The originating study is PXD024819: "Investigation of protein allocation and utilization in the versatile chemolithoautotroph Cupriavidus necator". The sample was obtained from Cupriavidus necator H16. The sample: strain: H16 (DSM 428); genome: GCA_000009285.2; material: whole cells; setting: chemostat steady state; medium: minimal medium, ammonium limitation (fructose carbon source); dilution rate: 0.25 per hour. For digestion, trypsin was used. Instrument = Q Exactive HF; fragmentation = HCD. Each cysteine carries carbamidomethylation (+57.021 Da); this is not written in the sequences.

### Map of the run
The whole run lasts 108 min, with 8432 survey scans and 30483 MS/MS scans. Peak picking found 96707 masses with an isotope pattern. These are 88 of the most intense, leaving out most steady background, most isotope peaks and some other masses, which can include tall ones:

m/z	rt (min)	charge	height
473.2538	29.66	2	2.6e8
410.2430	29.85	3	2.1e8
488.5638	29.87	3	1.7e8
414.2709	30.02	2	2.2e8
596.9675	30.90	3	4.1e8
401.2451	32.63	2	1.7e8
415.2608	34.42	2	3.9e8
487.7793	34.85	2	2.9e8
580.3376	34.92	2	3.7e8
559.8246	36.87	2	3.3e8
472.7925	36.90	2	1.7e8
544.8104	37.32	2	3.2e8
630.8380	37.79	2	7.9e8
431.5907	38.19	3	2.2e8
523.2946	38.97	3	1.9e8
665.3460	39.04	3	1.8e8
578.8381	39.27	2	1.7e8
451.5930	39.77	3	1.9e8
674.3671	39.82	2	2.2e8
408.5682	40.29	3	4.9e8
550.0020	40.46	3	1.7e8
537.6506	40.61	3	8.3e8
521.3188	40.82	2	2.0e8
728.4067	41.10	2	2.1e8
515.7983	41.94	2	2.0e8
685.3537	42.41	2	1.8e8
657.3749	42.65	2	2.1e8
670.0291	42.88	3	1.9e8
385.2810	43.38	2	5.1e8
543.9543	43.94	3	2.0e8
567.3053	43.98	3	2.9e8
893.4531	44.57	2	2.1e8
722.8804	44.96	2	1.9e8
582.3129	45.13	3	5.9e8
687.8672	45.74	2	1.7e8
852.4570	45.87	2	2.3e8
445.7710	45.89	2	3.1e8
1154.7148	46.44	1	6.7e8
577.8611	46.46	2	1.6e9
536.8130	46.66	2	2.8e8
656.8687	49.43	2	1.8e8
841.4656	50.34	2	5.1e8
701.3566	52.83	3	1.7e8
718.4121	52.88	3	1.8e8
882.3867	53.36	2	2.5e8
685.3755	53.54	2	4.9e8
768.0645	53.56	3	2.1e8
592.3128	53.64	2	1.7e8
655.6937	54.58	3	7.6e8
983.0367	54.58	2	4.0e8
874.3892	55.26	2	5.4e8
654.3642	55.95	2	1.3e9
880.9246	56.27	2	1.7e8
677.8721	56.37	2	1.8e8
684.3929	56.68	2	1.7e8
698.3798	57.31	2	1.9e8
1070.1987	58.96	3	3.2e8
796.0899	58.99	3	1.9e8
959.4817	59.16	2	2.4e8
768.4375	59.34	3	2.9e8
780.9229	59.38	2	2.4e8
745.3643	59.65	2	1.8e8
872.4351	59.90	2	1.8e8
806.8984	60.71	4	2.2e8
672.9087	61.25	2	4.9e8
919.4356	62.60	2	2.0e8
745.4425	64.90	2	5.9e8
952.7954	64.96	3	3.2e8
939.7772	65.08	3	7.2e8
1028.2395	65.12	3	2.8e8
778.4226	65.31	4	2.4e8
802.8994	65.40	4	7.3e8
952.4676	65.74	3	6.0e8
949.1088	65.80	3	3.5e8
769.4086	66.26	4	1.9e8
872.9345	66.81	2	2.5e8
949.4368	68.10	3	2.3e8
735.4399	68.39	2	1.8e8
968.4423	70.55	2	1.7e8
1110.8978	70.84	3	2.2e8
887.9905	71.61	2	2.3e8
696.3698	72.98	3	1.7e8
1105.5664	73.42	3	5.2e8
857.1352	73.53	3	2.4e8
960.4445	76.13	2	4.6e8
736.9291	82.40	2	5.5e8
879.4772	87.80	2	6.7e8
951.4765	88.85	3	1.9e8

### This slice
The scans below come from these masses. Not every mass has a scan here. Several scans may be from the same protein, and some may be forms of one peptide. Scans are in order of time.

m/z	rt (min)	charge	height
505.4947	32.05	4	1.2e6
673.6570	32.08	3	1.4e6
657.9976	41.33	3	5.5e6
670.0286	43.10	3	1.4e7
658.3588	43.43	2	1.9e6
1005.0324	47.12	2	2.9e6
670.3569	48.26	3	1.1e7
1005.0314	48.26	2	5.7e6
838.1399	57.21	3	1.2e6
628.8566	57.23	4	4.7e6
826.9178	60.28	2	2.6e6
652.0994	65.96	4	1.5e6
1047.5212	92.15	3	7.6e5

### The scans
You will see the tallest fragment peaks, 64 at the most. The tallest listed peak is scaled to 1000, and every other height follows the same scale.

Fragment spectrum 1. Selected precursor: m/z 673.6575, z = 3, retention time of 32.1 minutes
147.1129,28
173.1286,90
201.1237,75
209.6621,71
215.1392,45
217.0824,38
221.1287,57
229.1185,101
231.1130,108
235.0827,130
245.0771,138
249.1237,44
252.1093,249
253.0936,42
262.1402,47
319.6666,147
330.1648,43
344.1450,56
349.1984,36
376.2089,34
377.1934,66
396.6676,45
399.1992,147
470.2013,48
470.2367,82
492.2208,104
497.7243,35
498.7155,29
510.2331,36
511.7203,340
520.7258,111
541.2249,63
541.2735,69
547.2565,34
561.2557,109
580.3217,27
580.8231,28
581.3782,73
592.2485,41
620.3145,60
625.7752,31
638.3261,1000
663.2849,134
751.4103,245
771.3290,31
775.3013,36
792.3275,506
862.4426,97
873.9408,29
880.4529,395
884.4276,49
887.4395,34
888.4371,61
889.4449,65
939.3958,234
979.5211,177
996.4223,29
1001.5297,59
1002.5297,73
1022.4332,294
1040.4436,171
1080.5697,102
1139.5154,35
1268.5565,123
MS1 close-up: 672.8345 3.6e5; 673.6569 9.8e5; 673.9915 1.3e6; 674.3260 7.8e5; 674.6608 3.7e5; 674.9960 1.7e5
Peak labels: 638.3261 is y6; 792.3275 is b8; 880.4529 is y8; 511.7203 is b10-H2O²⁺; 1022.4332 is b10-H2O; 252.1093 is b2; 751.4103 is y7; 939.3958 is b9; 979.5211 is y9; 1040.4436 is b10; 319.6666 is y6²⁺; 399.1992 is y3; 663.2849 is b7; 235.0827 is b2-NH3; 1268.5565 is b12; 520.7258 is b10²⁺; 561.2557 is b11-H2O²⁺; 231.1130 is int. FT-H2O; 492.2208 is int. PAAHD; 1080.5697 is y10; 229.1185 is int. VE; 862.4426 is y8-H2O; 173.1286 is int. TV-CO; 470.2367 is y4; 201.1237 is int. TV; 541.2735 is y5; 377.1934 is int. PAAH; 541.2249 is int. PEGGAE; 620.3145 is y6-H2O; 221.1287 is int. FT-CO; 884.4276 is y17²⁺; 470.2013 is b9²⁺; 262.1402 is y2; 396.6676 is b8²⁺; 249.1237 is int. FT; 330.1648 is int. TVE; 253.0936 is int. HD; 592.2485 is b6; 775.3013 is b8-NH3; 1139.5154 is b11; 376.2089 is y7²⁺; 625.7752 is b12-H2O²⁺; 147.1129 is y1
First choice: NHPEGGAEFTVELPAAHDK
Confidence in the match: very high, 99%
Protein: histidine kinase (hoxJ, Q7WXU0)

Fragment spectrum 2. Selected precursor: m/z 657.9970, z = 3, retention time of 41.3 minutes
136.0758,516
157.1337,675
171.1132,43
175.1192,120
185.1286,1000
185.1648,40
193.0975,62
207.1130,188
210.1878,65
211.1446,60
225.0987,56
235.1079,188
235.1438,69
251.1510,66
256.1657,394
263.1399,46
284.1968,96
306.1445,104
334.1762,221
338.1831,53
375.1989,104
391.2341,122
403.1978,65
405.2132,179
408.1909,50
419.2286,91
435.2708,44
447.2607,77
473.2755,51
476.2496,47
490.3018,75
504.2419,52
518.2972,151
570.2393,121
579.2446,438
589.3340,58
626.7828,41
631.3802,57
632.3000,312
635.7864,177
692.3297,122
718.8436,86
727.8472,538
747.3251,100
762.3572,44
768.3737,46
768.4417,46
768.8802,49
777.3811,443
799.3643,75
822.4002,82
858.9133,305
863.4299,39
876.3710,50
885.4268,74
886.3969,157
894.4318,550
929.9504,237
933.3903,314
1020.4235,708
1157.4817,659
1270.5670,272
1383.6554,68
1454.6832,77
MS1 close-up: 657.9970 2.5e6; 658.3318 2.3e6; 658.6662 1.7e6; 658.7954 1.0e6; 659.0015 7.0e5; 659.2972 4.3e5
Peak labels: 185.1286 is b2; 1020.4235 is y10; 157.1337 is a2; 1157.4817 is y11; 894.4318 is y17²⁺; 727.8472 is y14²⁺; 136.0758 is imm. Y; 777.3811 is y15²⁺; 579.2446 is y11²⁺; 256.1657 is b3; 933.3903 is y9; 632.3000 is y6; 858.9133 is y16²⁺; 1270.5670 is y12; 929.9504 is y18²⁺; 334.1762 is int. AYV; 207.1130 is int. AY-CO; 235.1079 is int. AY; 405.2132 is int. AAYV; 635.7864 is y12²⁺; 518.2972 is b5; 692.3297 is y13²⁺; 391.2341 is a4; 570.2393 is y11-H2O²⁺; 175.1192 is y1; 375.1989 is y3; 306.1445 is int. AAY; 747.3251 is y7; 284.1968 is int. VAL; 419.2286 is b4; 718.8436 is y14-H2O²⁺; 1454.6832 is y14; 447.2607 is int. YVAL; 490.3018 is a5; 885.4268 is y17-H2O²⁺; 235.1438 is int. YV-CO; 1383.6554 is y13; 251.1510 is int. LH; 589.3340 is b6; 225.0987 is int. HS; 338.1831 is int. LHS; 504.2419 is y4; 876.3710 is y8; 768.8802 is y15-H2O²⁺ iso1; 263.1399 is int. YV; 768.3737 is y15-H2O²⁺; 435.2708 is int. ALLH; 171.1132 is int. VA; 626.7828 is y12-H2O²⁺
First choice: LAAYVALLHSGEDGAEAER
Confidence in the match: very high, 99%
Protein: histidine kinase (hoxJ, Q7WXU0)

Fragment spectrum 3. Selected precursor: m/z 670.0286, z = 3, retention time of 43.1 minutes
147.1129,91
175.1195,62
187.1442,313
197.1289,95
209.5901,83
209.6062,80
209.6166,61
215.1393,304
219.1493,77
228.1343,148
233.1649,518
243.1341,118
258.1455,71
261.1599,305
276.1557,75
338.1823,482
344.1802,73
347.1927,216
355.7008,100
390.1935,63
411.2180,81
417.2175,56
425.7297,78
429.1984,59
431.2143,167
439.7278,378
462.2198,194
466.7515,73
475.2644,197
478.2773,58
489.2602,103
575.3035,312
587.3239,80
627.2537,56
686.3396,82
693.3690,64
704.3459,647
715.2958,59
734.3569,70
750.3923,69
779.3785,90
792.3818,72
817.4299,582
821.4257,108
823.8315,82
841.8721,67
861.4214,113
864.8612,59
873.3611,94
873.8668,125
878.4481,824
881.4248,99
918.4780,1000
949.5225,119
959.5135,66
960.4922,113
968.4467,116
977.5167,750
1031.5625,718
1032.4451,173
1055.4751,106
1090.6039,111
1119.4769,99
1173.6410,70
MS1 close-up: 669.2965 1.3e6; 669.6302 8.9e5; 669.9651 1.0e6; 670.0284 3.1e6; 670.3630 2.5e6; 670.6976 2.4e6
Peak labels: 918.4780 is y8; 878.4481 is b8; 977.5167 is b9; 1031.5625 is y9; 704.3459 is y6; 817.4299 is y7; 338.1823 is b6-H2O²⁺; 439.7278 is b8²⁺; 187.1442 is int. IT-CO; 575.3035 is y5; 215.1393 is int. IT; 347.1927 is y3; 462.2198 is y4; 431.2143 is b8-NH3²⁺; 228.1343 is b2; 949.5225 is a9; 243.1341 is int. IE; 960.4922 is b9-NH3; 861.4214 is b8-NH3; 1090.6039 is b10; 821.4257 is b7; 489.2602 is b9²⁺; 197.1289 is int. IT-H2O; 147.1129 is y1; 686.3396 is y6-H2O; 411.2180 is b7²⁺; 587.3239 is b11-H2O²⁺; 276.1557 is y2; 344.1802 is int. TIE; 258.1455 is y2-H2O; 1173.6410 is b11-H2O; 959.5135 is b9-H2O; 693.3690 is b6; 429.1984 is int. ELDA; 478.2773 is b4
First choice: VQLHTNQGVITIELDAEK
Confidence in the match: very high, 99%
Protein: Peptidyl-prolyl cis-trans isomerase (ppiB, Q0KCB2)

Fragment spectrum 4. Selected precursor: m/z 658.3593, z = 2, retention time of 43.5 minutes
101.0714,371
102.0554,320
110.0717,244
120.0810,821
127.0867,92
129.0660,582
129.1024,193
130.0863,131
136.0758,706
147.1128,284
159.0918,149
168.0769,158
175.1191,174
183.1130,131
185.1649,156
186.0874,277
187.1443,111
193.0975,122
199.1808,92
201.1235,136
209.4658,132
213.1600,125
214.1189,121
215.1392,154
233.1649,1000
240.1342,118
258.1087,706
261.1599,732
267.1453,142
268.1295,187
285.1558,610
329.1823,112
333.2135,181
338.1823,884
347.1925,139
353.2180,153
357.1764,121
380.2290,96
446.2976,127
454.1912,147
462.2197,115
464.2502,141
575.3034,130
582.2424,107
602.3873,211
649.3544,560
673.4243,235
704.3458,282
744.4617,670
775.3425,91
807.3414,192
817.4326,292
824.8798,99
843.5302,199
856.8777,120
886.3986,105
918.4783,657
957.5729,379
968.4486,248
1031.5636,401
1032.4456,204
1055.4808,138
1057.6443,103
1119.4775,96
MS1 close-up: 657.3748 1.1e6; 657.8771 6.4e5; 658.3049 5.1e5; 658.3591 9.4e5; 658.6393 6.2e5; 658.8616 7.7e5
Against scan 3, the neutral mass is about 692.36 Da lighter. Shared peaks include scan 3's y1, y3, y4, y5, y6, y7, y8 and y9. Moved by the same mass: scan 3's b8 to 186.0874 (b2 here), b9 to 285.1558 (b3 here).
Peak labels: 918.4783 is y8; 285.1558 is b3; 649.3544 is precursor-H2O²⁺; 1031.5636 is y9; 101.0714 is a1; 102.0554 is imm. E; 817.4326 is y7; 147.1128 is y1; 704.3458 is y6; 186.0874 is b2; 129.1024 is y1-H2O; 268.1295 is b3-NH3; 168.0769 is b2-H2O; 267.1453 is b3-H2O; 347.1925 is y3; 130.0863 is y1-NH3; 575.3034 is y5; 462.2197 is y4; 329.1823 is y3-H2O; 380.2290 is b4-H2O
First choice: QGVITIELDAEK
Confidence in the match: very high, 99%
Protein: Peptidyl-prolyl cis-trans isomerase (ppiB, Q0KCB2)

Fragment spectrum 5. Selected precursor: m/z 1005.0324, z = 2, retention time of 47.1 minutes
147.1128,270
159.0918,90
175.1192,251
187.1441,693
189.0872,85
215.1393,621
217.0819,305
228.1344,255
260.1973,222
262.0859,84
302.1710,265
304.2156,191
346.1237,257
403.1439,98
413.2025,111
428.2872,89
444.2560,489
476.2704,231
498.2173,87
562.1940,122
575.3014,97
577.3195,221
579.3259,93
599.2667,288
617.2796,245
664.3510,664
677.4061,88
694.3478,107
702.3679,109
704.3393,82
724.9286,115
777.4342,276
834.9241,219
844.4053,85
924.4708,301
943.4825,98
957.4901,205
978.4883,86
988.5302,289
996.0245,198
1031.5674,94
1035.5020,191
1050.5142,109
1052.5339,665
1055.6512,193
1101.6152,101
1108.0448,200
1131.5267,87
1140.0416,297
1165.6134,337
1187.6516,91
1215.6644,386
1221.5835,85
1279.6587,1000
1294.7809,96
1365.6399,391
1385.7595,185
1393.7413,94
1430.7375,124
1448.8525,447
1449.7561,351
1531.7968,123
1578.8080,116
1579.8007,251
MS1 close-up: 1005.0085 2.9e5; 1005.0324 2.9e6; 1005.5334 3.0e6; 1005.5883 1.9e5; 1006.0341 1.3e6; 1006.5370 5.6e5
Compared with scan 3, this peptide measures about 0.99 Da heavier. Shared peaks include scan 3's b2, y1, y5, y6 and y9. Moved by the same mass: scan 3's b6 to 694.3478, b9 to 978.4883.
Peak labels: 147.1128 is y1; 228.1344 is b2; 834.9241 is y15²⁺; 996.0245 is precursor-H2O²⁺; 1430.7375 is y13; 1531.7968 is y14; 694.3478 is b6; 575.3014 is y5; 1031.5674 is y9; 579.3259 is b5; 1187.6516 is y11; 978.4883 is b9; 704.3393 is y6
First choice: VQLHTN[+0.9840]QGVITIELDAEK
Confidence in the match: high, 90%
Protein: Peptidyl-prolyl cis-trans isomerase (ppiB, Q0KCB2)

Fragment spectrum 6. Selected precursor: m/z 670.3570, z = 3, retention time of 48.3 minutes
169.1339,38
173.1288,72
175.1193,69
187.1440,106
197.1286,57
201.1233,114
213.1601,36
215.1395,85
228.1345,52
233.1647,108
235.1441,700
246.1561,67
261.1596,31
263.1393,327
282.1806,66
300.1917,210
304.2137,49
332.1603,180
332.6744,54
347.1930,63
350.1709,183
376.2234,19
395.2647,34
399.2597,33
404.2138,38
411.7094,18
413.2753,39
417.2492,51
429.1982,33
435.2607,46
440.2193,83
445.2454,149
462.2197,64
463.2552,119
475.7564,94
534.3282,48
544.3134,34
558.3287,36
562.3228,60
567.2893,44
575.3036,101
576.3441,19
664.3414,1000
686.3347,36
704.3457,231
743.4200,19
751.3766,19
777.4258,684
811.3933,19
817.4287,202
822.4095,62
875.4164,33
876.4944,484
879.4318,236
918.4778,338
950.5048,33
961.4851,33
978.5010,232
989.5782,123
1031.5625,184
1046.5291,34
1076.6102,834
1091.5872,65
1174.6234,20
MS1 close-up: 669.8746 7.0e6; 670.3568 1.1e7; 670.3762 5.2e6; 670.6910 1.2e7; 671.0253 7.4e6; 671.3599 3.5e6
Same neutral mass as scan 5, at another charge. The peaks in common include scan 5's b2, b9, y5, y6 and y9.
Peak labels: 918.4778 is y8; 879.4318 is b8; 978.5010 is b9; 704.3457 is y6; 817.4287 is y7; 1031.5625 is y9; 575.3036 is y5; 440.2193 is b8²⁺; 1091.5872 is b10; 462.2197 is y4; 347.1930 is y3; 822.4095 is b7; 228.1345 is b2; 686.3347 is y6-H2O; 950.5048 is a9; 429.1982 is int. ELDA; 1174.6234 is b11-H2O; 411.7094 is b7²⁺
First choice: VQLHTN[+0.9840]QGVITIELDAEK
Confidence in the match: high, 90%
Alternatives: VQLHTNQ[+0.9840]GVITIELDAEK (very low, 10%)
Protein: Peptidyl-prolyl cis-trans isomerase (ppiB, Q0KCB2)

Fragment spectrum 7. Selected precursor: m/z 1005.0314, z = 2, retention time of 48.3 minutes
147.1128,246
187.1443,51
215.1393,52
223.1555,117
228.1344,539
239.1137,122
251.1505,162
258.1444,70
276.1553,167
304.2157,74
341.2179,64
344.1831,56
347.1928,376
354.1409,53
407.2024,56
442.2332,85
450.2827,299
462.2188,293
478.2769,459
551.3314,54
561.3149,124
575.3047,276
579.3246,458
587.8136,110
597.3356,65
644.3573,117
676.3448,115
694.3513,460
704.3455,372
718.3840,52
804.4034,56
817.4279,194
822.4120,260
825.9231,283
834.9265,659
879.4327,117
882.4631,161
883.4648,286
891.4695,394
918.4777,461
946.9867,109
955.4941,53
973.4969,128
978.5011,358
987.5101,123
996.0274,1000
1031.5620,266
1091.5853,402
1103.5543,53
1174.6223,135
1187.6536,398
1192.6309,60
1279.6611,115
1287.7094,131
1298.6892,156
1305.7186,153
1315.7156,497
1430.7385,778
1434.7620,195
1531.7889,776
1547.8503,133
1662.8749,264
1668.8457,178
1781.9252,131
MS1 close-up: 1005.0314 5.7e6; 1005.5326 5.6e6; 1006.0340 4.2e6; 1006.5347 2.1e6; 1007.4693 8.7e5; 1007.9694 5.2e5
Same neutral mass as scan 6, in a different charge state and at about the same time. Shared peaks include scan 6's b10, y3, y4, y5, y6, y7, y8 and y9.
Peak labels: 996.0274 is precursor-H2O²⁺; 1430.7385 is y13; 1531.7889 is y14; 834.9265 is y15²⁺; 228.1344 is b2; 1315.7156 is y12; 918.4777 is y8; 694.3513 is b6; 478.2769 is b4; 579.3246 is b5; 1091.5853 is b10; 1187.6536 is y11; 891.4695 is y16²⁺; 347.1928 is y3; 704.3455 is y6; 978.5011 is b9; 450.2827 is a4; 462.2188 is y4; 825.9231 is y15-H2O²⁺; 575.3047 is y5; 1031.5620 is y9; 1662.8749 is b15; 822.4120 is b7; 147.1128 is y1; 1434.7620 is b13; 817.4279 is y7; 1668.8457 is y15; 276.1553 is y2; 251.1505 is int. LH; 882.4631 is y16-H2O²⁺; 1298.6892 is y12-NH3; 1305.7186 is b12; 1174.6223 is b11-H2O; 1547.8503 is b14; 1287.7094 is b12-H2O; 1781.9252 is y16; 561.3149 is b5-H2O; 239.1137 is int. HT; 223.1555 is int. LH-CO; 879.4327 is b8; 644.3573 is b12-H2O²⁺; 676.3448 is b6-H2O; 587.8136 is b11-H2O²⁺; 946.9867 is y17-NH3²⁺; 258.1444 is y2-H2O; 341.2179 is b3; 1192.6309 is b11; 344.1831 is int. TIE; 804.4034 is b7-H2O; 551.3314 is a5; 354.1409 is int. HTN[+0.9840]; 955.4941 is y17²⁺; 215.1393 is int. IT; 187.1443 is int. IT-CO
First choice: VQLHTN[+0.9840]QGVITIELDAEK
Confidence in the match: very high, 99%
Protein: Peptidyl-prolyl cis-trans isomerase (ppiB, Q0KCB2)

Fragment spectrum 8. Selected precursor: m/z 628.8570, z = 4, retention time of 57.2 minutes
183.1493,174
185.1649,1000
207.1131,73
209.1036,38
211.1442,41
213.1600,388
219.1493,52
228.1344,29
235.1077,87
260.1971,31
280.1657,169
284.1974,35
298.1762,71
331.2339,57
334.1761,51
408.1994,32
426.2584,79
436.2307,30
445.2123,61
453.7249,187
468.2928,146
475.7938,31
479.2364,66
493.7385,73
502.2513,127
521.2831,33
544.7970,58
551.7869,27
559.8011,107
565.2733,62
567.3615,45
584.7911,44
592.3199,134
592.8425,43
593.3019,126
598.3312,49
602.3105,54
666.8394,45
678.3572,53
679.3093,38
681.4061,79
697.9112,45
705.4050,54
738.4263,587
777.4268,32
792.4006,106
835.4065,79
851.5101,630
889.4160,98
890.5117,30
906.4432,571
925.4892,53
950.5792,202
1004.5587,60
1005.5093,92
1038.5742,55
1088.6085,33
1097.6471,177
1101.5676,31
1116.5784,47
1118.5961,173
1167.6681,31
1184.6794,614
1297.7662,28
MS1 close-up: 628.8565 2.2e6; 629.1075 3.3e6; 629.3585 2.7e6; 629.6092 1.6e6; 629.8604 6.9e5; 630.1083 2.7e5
Peak labels: 185.1649 is a2; 851.5101 is y8; 1184.6794 is y11; 738.4263 is y7; 213.1600 is b2; 950.5792 is y9; 1097.6471 is y10; 183.1493 is int. PI-CO; 1118.5961 is b11; 280.1657 is int. PIS-H2O; 468.2928 is y4; 559.8011 is b11²⁺; 235.1077 is int. SF; 681.4061 is y6; 426.2584 is y8²⁺; 207.1131 is int. SF-CO; 298.1762 is int. PIS; 1004.5587 is b10; 331.2339 is y3; 334.1761 is int. SFV; 697.9112 is y13²⁺; 567.3615 is y5; 592.8425 is y11²⁺; 211.1442 is int. PI; 209.1036 is int. AH; 284.1974 is b3; 408.1994 is int. GNVH; 777.4268 is b8; 475.7938 is y9²⁺; 260.1971 is y2; 1101.5676 is b11-NH3; 890.5117 is b9; 228.1344 is int. LN; 1297.7662 is y12
First choice: LVAGVAHELNNPISFVLGNVHALK
Confidence in the match: very high, 99%
Protein: histidine kinase (hoxJ, Q7WXU0)

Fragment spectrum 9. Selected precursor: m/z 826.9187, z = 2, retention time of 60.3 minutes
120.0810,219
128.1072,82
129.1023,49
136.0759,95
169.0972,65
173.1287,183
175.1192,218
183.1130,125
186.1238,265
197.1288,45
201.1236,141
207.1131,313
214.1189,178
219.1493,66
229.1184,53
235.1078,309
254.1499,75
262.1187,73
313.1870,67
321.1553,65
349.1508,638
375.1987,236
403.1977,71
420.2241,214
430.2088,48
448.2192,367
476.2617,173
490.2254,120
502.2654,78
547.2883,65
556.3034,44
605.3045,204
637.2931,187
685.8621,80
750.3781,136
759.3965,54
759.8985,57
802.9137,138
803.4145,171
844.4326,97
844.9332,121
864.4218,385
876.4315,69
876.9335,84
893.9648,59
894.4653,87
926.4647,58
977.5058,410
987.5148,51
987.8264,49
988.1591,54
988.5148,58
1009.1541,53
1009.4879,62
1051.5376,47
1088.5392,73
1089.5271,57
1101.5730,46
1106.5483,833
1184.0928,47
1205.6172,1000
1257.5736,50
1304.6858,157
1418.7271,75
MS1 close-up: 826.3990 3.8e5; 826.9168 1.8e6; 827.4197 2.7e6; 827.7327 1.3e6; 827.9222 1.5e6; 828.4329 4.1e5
Peak labels: 1205.6172 is y10; 1106.5483 is y9; 349.1508 is b3; 977.5058 is y8; 864.4218 is y7; 448.2192 is b4; 207.1131 is a2; 235.1078 is b2; 186.1238 is int. NV-CO; 375.1987 is y3; 120.0810 is imm. F; 175.1192 is y1; 420.2241 is a4; 637.2931 is y5; 214.1189 is int. NV; 1304.6858 is y11; 201.1236 is int. VE-CO; 750.3781 is y6; 490.2254 is y4; 1418.7271 is y12; 1088.5392 is y9-H2O; 262.1187 is int. FN; 313.1870 is int. NVV; 547.2883 is b5; 321.1553 is a3; 1089.5271 is y9-NH3; 229.1184 is int. VE; 430.2088 is b4-H2O
First choice: SFNVVELNLFDAER
Confidence in the match: very high, 99%
Protein: histidine kinase (hoxJ, Q7WXU0)

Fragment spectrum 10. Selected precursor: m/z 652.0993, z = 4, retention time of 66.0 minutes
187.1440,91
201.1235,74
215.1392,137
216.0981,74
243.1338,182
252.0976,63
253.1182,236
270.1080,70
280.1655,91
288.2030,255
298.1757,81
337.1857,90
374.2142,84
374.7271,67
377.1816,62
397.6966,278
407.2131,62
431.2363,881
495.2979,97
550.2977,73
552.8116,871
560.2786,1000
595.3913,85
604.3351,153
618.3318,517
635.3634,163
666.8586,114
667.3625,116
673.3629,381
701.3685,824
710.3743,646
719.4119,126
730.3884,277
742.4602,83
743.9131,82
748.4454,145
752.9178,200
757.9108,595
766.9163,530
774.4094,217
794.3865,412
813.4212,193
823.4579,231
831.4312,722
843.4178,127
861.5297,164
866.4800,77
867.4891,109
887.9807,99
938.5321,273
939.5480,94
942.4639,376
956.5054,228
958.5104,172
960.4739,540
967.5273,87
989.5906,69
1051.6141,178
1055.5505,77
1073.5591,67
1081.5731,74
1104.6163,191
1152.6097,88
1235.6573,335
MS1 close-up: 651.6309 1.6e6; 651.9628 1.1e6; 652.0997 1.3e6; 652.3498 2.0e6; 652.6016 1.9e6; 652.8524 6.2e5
Peak labels: 560.2786 is y5; 431.2363 is y4; 552.8116 is b9²⁺; 701.3685 is b12-H2O²⁺; 831.4312 is y8; 710.3743 is b12²⁺; 757.9108 is b13-H2O²⁺; 960.4739 is y9; 766.9163 is b13²⁺; 618.3318 is b10²⁺; 673.3629 is y6; 942.4639 is y9-H2O; 1235.6573 is b10; 823.4579 is b14²⁺; 774.4094 is y7; 813.4212 is y8-H2O; 1104.6163 is b9; 243.1338 is int. IE; 861.5297 is b7; 635.3634 is b5; 748.4454 is b6; 215.1392 is int. TL; 667.3625 is b11²⁺ iso1; 666.8586 is b11²⁺; 887.9807 is b15²⁺; 495.2979 is b8²⁺; 187.1440 is int. TL-CO; 280.1655 is int. PSL-H2O; 337.1857 is y6²⁺; 374.2142 is y3; 298.1757 is int. PSL; 1055.5505 is y10-H2O; 201.1235 is int. SL; 989.5906 is b8; 1073.5591 is y10; 374.7271 is b6²⁺; 407.2131 is y8-H2O²⁺
First choice: LRIDHILQDMPSLIEGTLEGAQR
Confidence in the match: very high, 99%
Protein: histidine kinase (hoxJ, Q7WXU0)

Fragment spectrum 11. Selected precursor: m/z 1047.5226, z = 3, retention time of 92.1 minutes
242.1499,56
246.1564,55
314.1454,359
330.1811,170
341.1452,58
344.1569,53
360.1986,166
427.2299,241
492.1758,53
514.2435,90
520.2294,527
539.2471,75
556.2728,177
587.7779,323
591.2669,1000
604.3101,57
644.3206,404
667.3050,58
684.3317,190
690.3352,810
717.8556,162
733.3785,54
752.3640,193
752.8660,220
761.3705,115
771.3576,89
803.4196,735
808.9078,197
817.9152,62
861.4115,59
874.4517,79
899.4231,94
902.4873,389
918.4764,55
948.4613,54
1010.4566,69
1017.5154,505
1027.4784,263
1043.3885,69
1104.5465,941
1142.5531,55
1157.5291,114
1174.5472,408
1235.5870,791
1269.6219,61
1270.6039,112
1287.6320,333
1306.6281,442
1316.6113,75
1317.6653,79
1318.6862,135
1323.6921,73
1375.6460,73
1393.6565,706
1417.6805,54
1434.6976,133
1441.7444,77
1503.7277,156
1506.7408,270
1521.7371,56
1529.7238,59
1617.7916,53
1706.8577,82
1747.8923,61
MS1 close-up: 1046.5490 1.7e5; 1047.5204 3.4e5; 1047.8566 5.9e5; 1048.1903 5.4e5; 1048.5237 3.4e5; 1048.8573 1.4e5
Peak labels: 591.2669 is y5; 1104.5465 is y10; 690.3352 is y6; 1235.5870 is y11; 803.4196 is y7; 1393.6565 is y13; 520.2294 is y4; 1017.5154 is y9; 1306.6281 is y12; 1174.5472 is b10; 902.4873 is y8; 314.1454 is b3; 1287.6320 is b11; 1506.7408 is y14; 1027.4784 is b9; 427.2299 is b4; 684.3317 is b6; 556.2728 is b5; 360.1986 is y3; 1503.7277 is b13-H2O; 1434.6976 is b12; 1157.5291 is b10-NH3; 1270.6039 is b11-NH3; 899.4231 is b8; 771.3576 is b7; 1706.8577 is y16; 539.2471 is b5-NH3; 1375.6460 is y13-H2O; 1010.4566 is b9-NH3; 1747.8923 is b15; 1269.6219 is b11-H2O; 667.3050 is b6-NH3; 242.1499 is int. QL; 1521.7371 is b13; 246.1564 is y2; 1417.6805 is b12-NH3; 344.1569 is int. QSQ; 1617.7916 is b14-NH3
First choice: NAQLEQSQQFIFSLLSAMSDVLVACNAR
Confidence in the match: very high, 99%
Protein: histidine kinase (hoxJ, Q7WXU0)

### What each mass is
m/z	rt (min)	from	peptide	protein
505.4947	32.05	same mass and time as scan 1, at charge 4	NHPEGGAEFTVELPAAHDK	hoxJ
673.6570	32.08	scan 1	NHPEGGAEFTVELPAAHDK	hoxJ
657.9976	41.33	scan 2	LAAYVALLHSGEDGAEAER	hoxJ
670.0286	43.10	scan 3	VQLHTNQGVITIELDAEK	ppiB
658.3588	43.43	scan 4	QGVITIELDAEK	ppiB
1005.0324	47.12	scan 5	VQLHTN[+0.9840]QGVITIELDAEK	ppiB
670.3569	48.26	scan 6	VQLHTN[+0.9840]QGVITIELDAEK (site uncertain)	ppiB
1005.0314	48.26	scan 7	VQLHTN[+0.9840]QGVITIELDAEK	ppiB
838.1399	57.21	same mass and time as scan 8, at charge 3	LVAGVAHELNNPISFVLGNVHALK	hoxJ
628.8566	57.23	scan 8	LVAGVAHELNNPISFVLGNVHALK	hoxJ
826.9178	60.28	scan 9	SFNVVELNLFDAER	hoxJ
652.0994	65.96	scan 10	LRIDHILQDMPSLIEGTLEGAQR	hoxJ
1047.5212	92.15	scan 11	NAQLEQSQQFIFSLLSAMSDVLVACNAR	hoxJ

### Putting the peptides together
- Scans 1, 2, 8, 9, 10 and 11: 6 peptides of histidine kinase (hoxJ, Q7WXU0). These scans cover residues 58-85, 136-149, 214-237, 243-261, 266-288 and 441-459 of its 466 residues.
- Scans 3, 4, 5, 6 and 7: 2 peptides of Peptidyl-prolyl cis-trans isomerase (ppiB, Q0KCB2). These scans cover residues 4-21 of its 166 residues.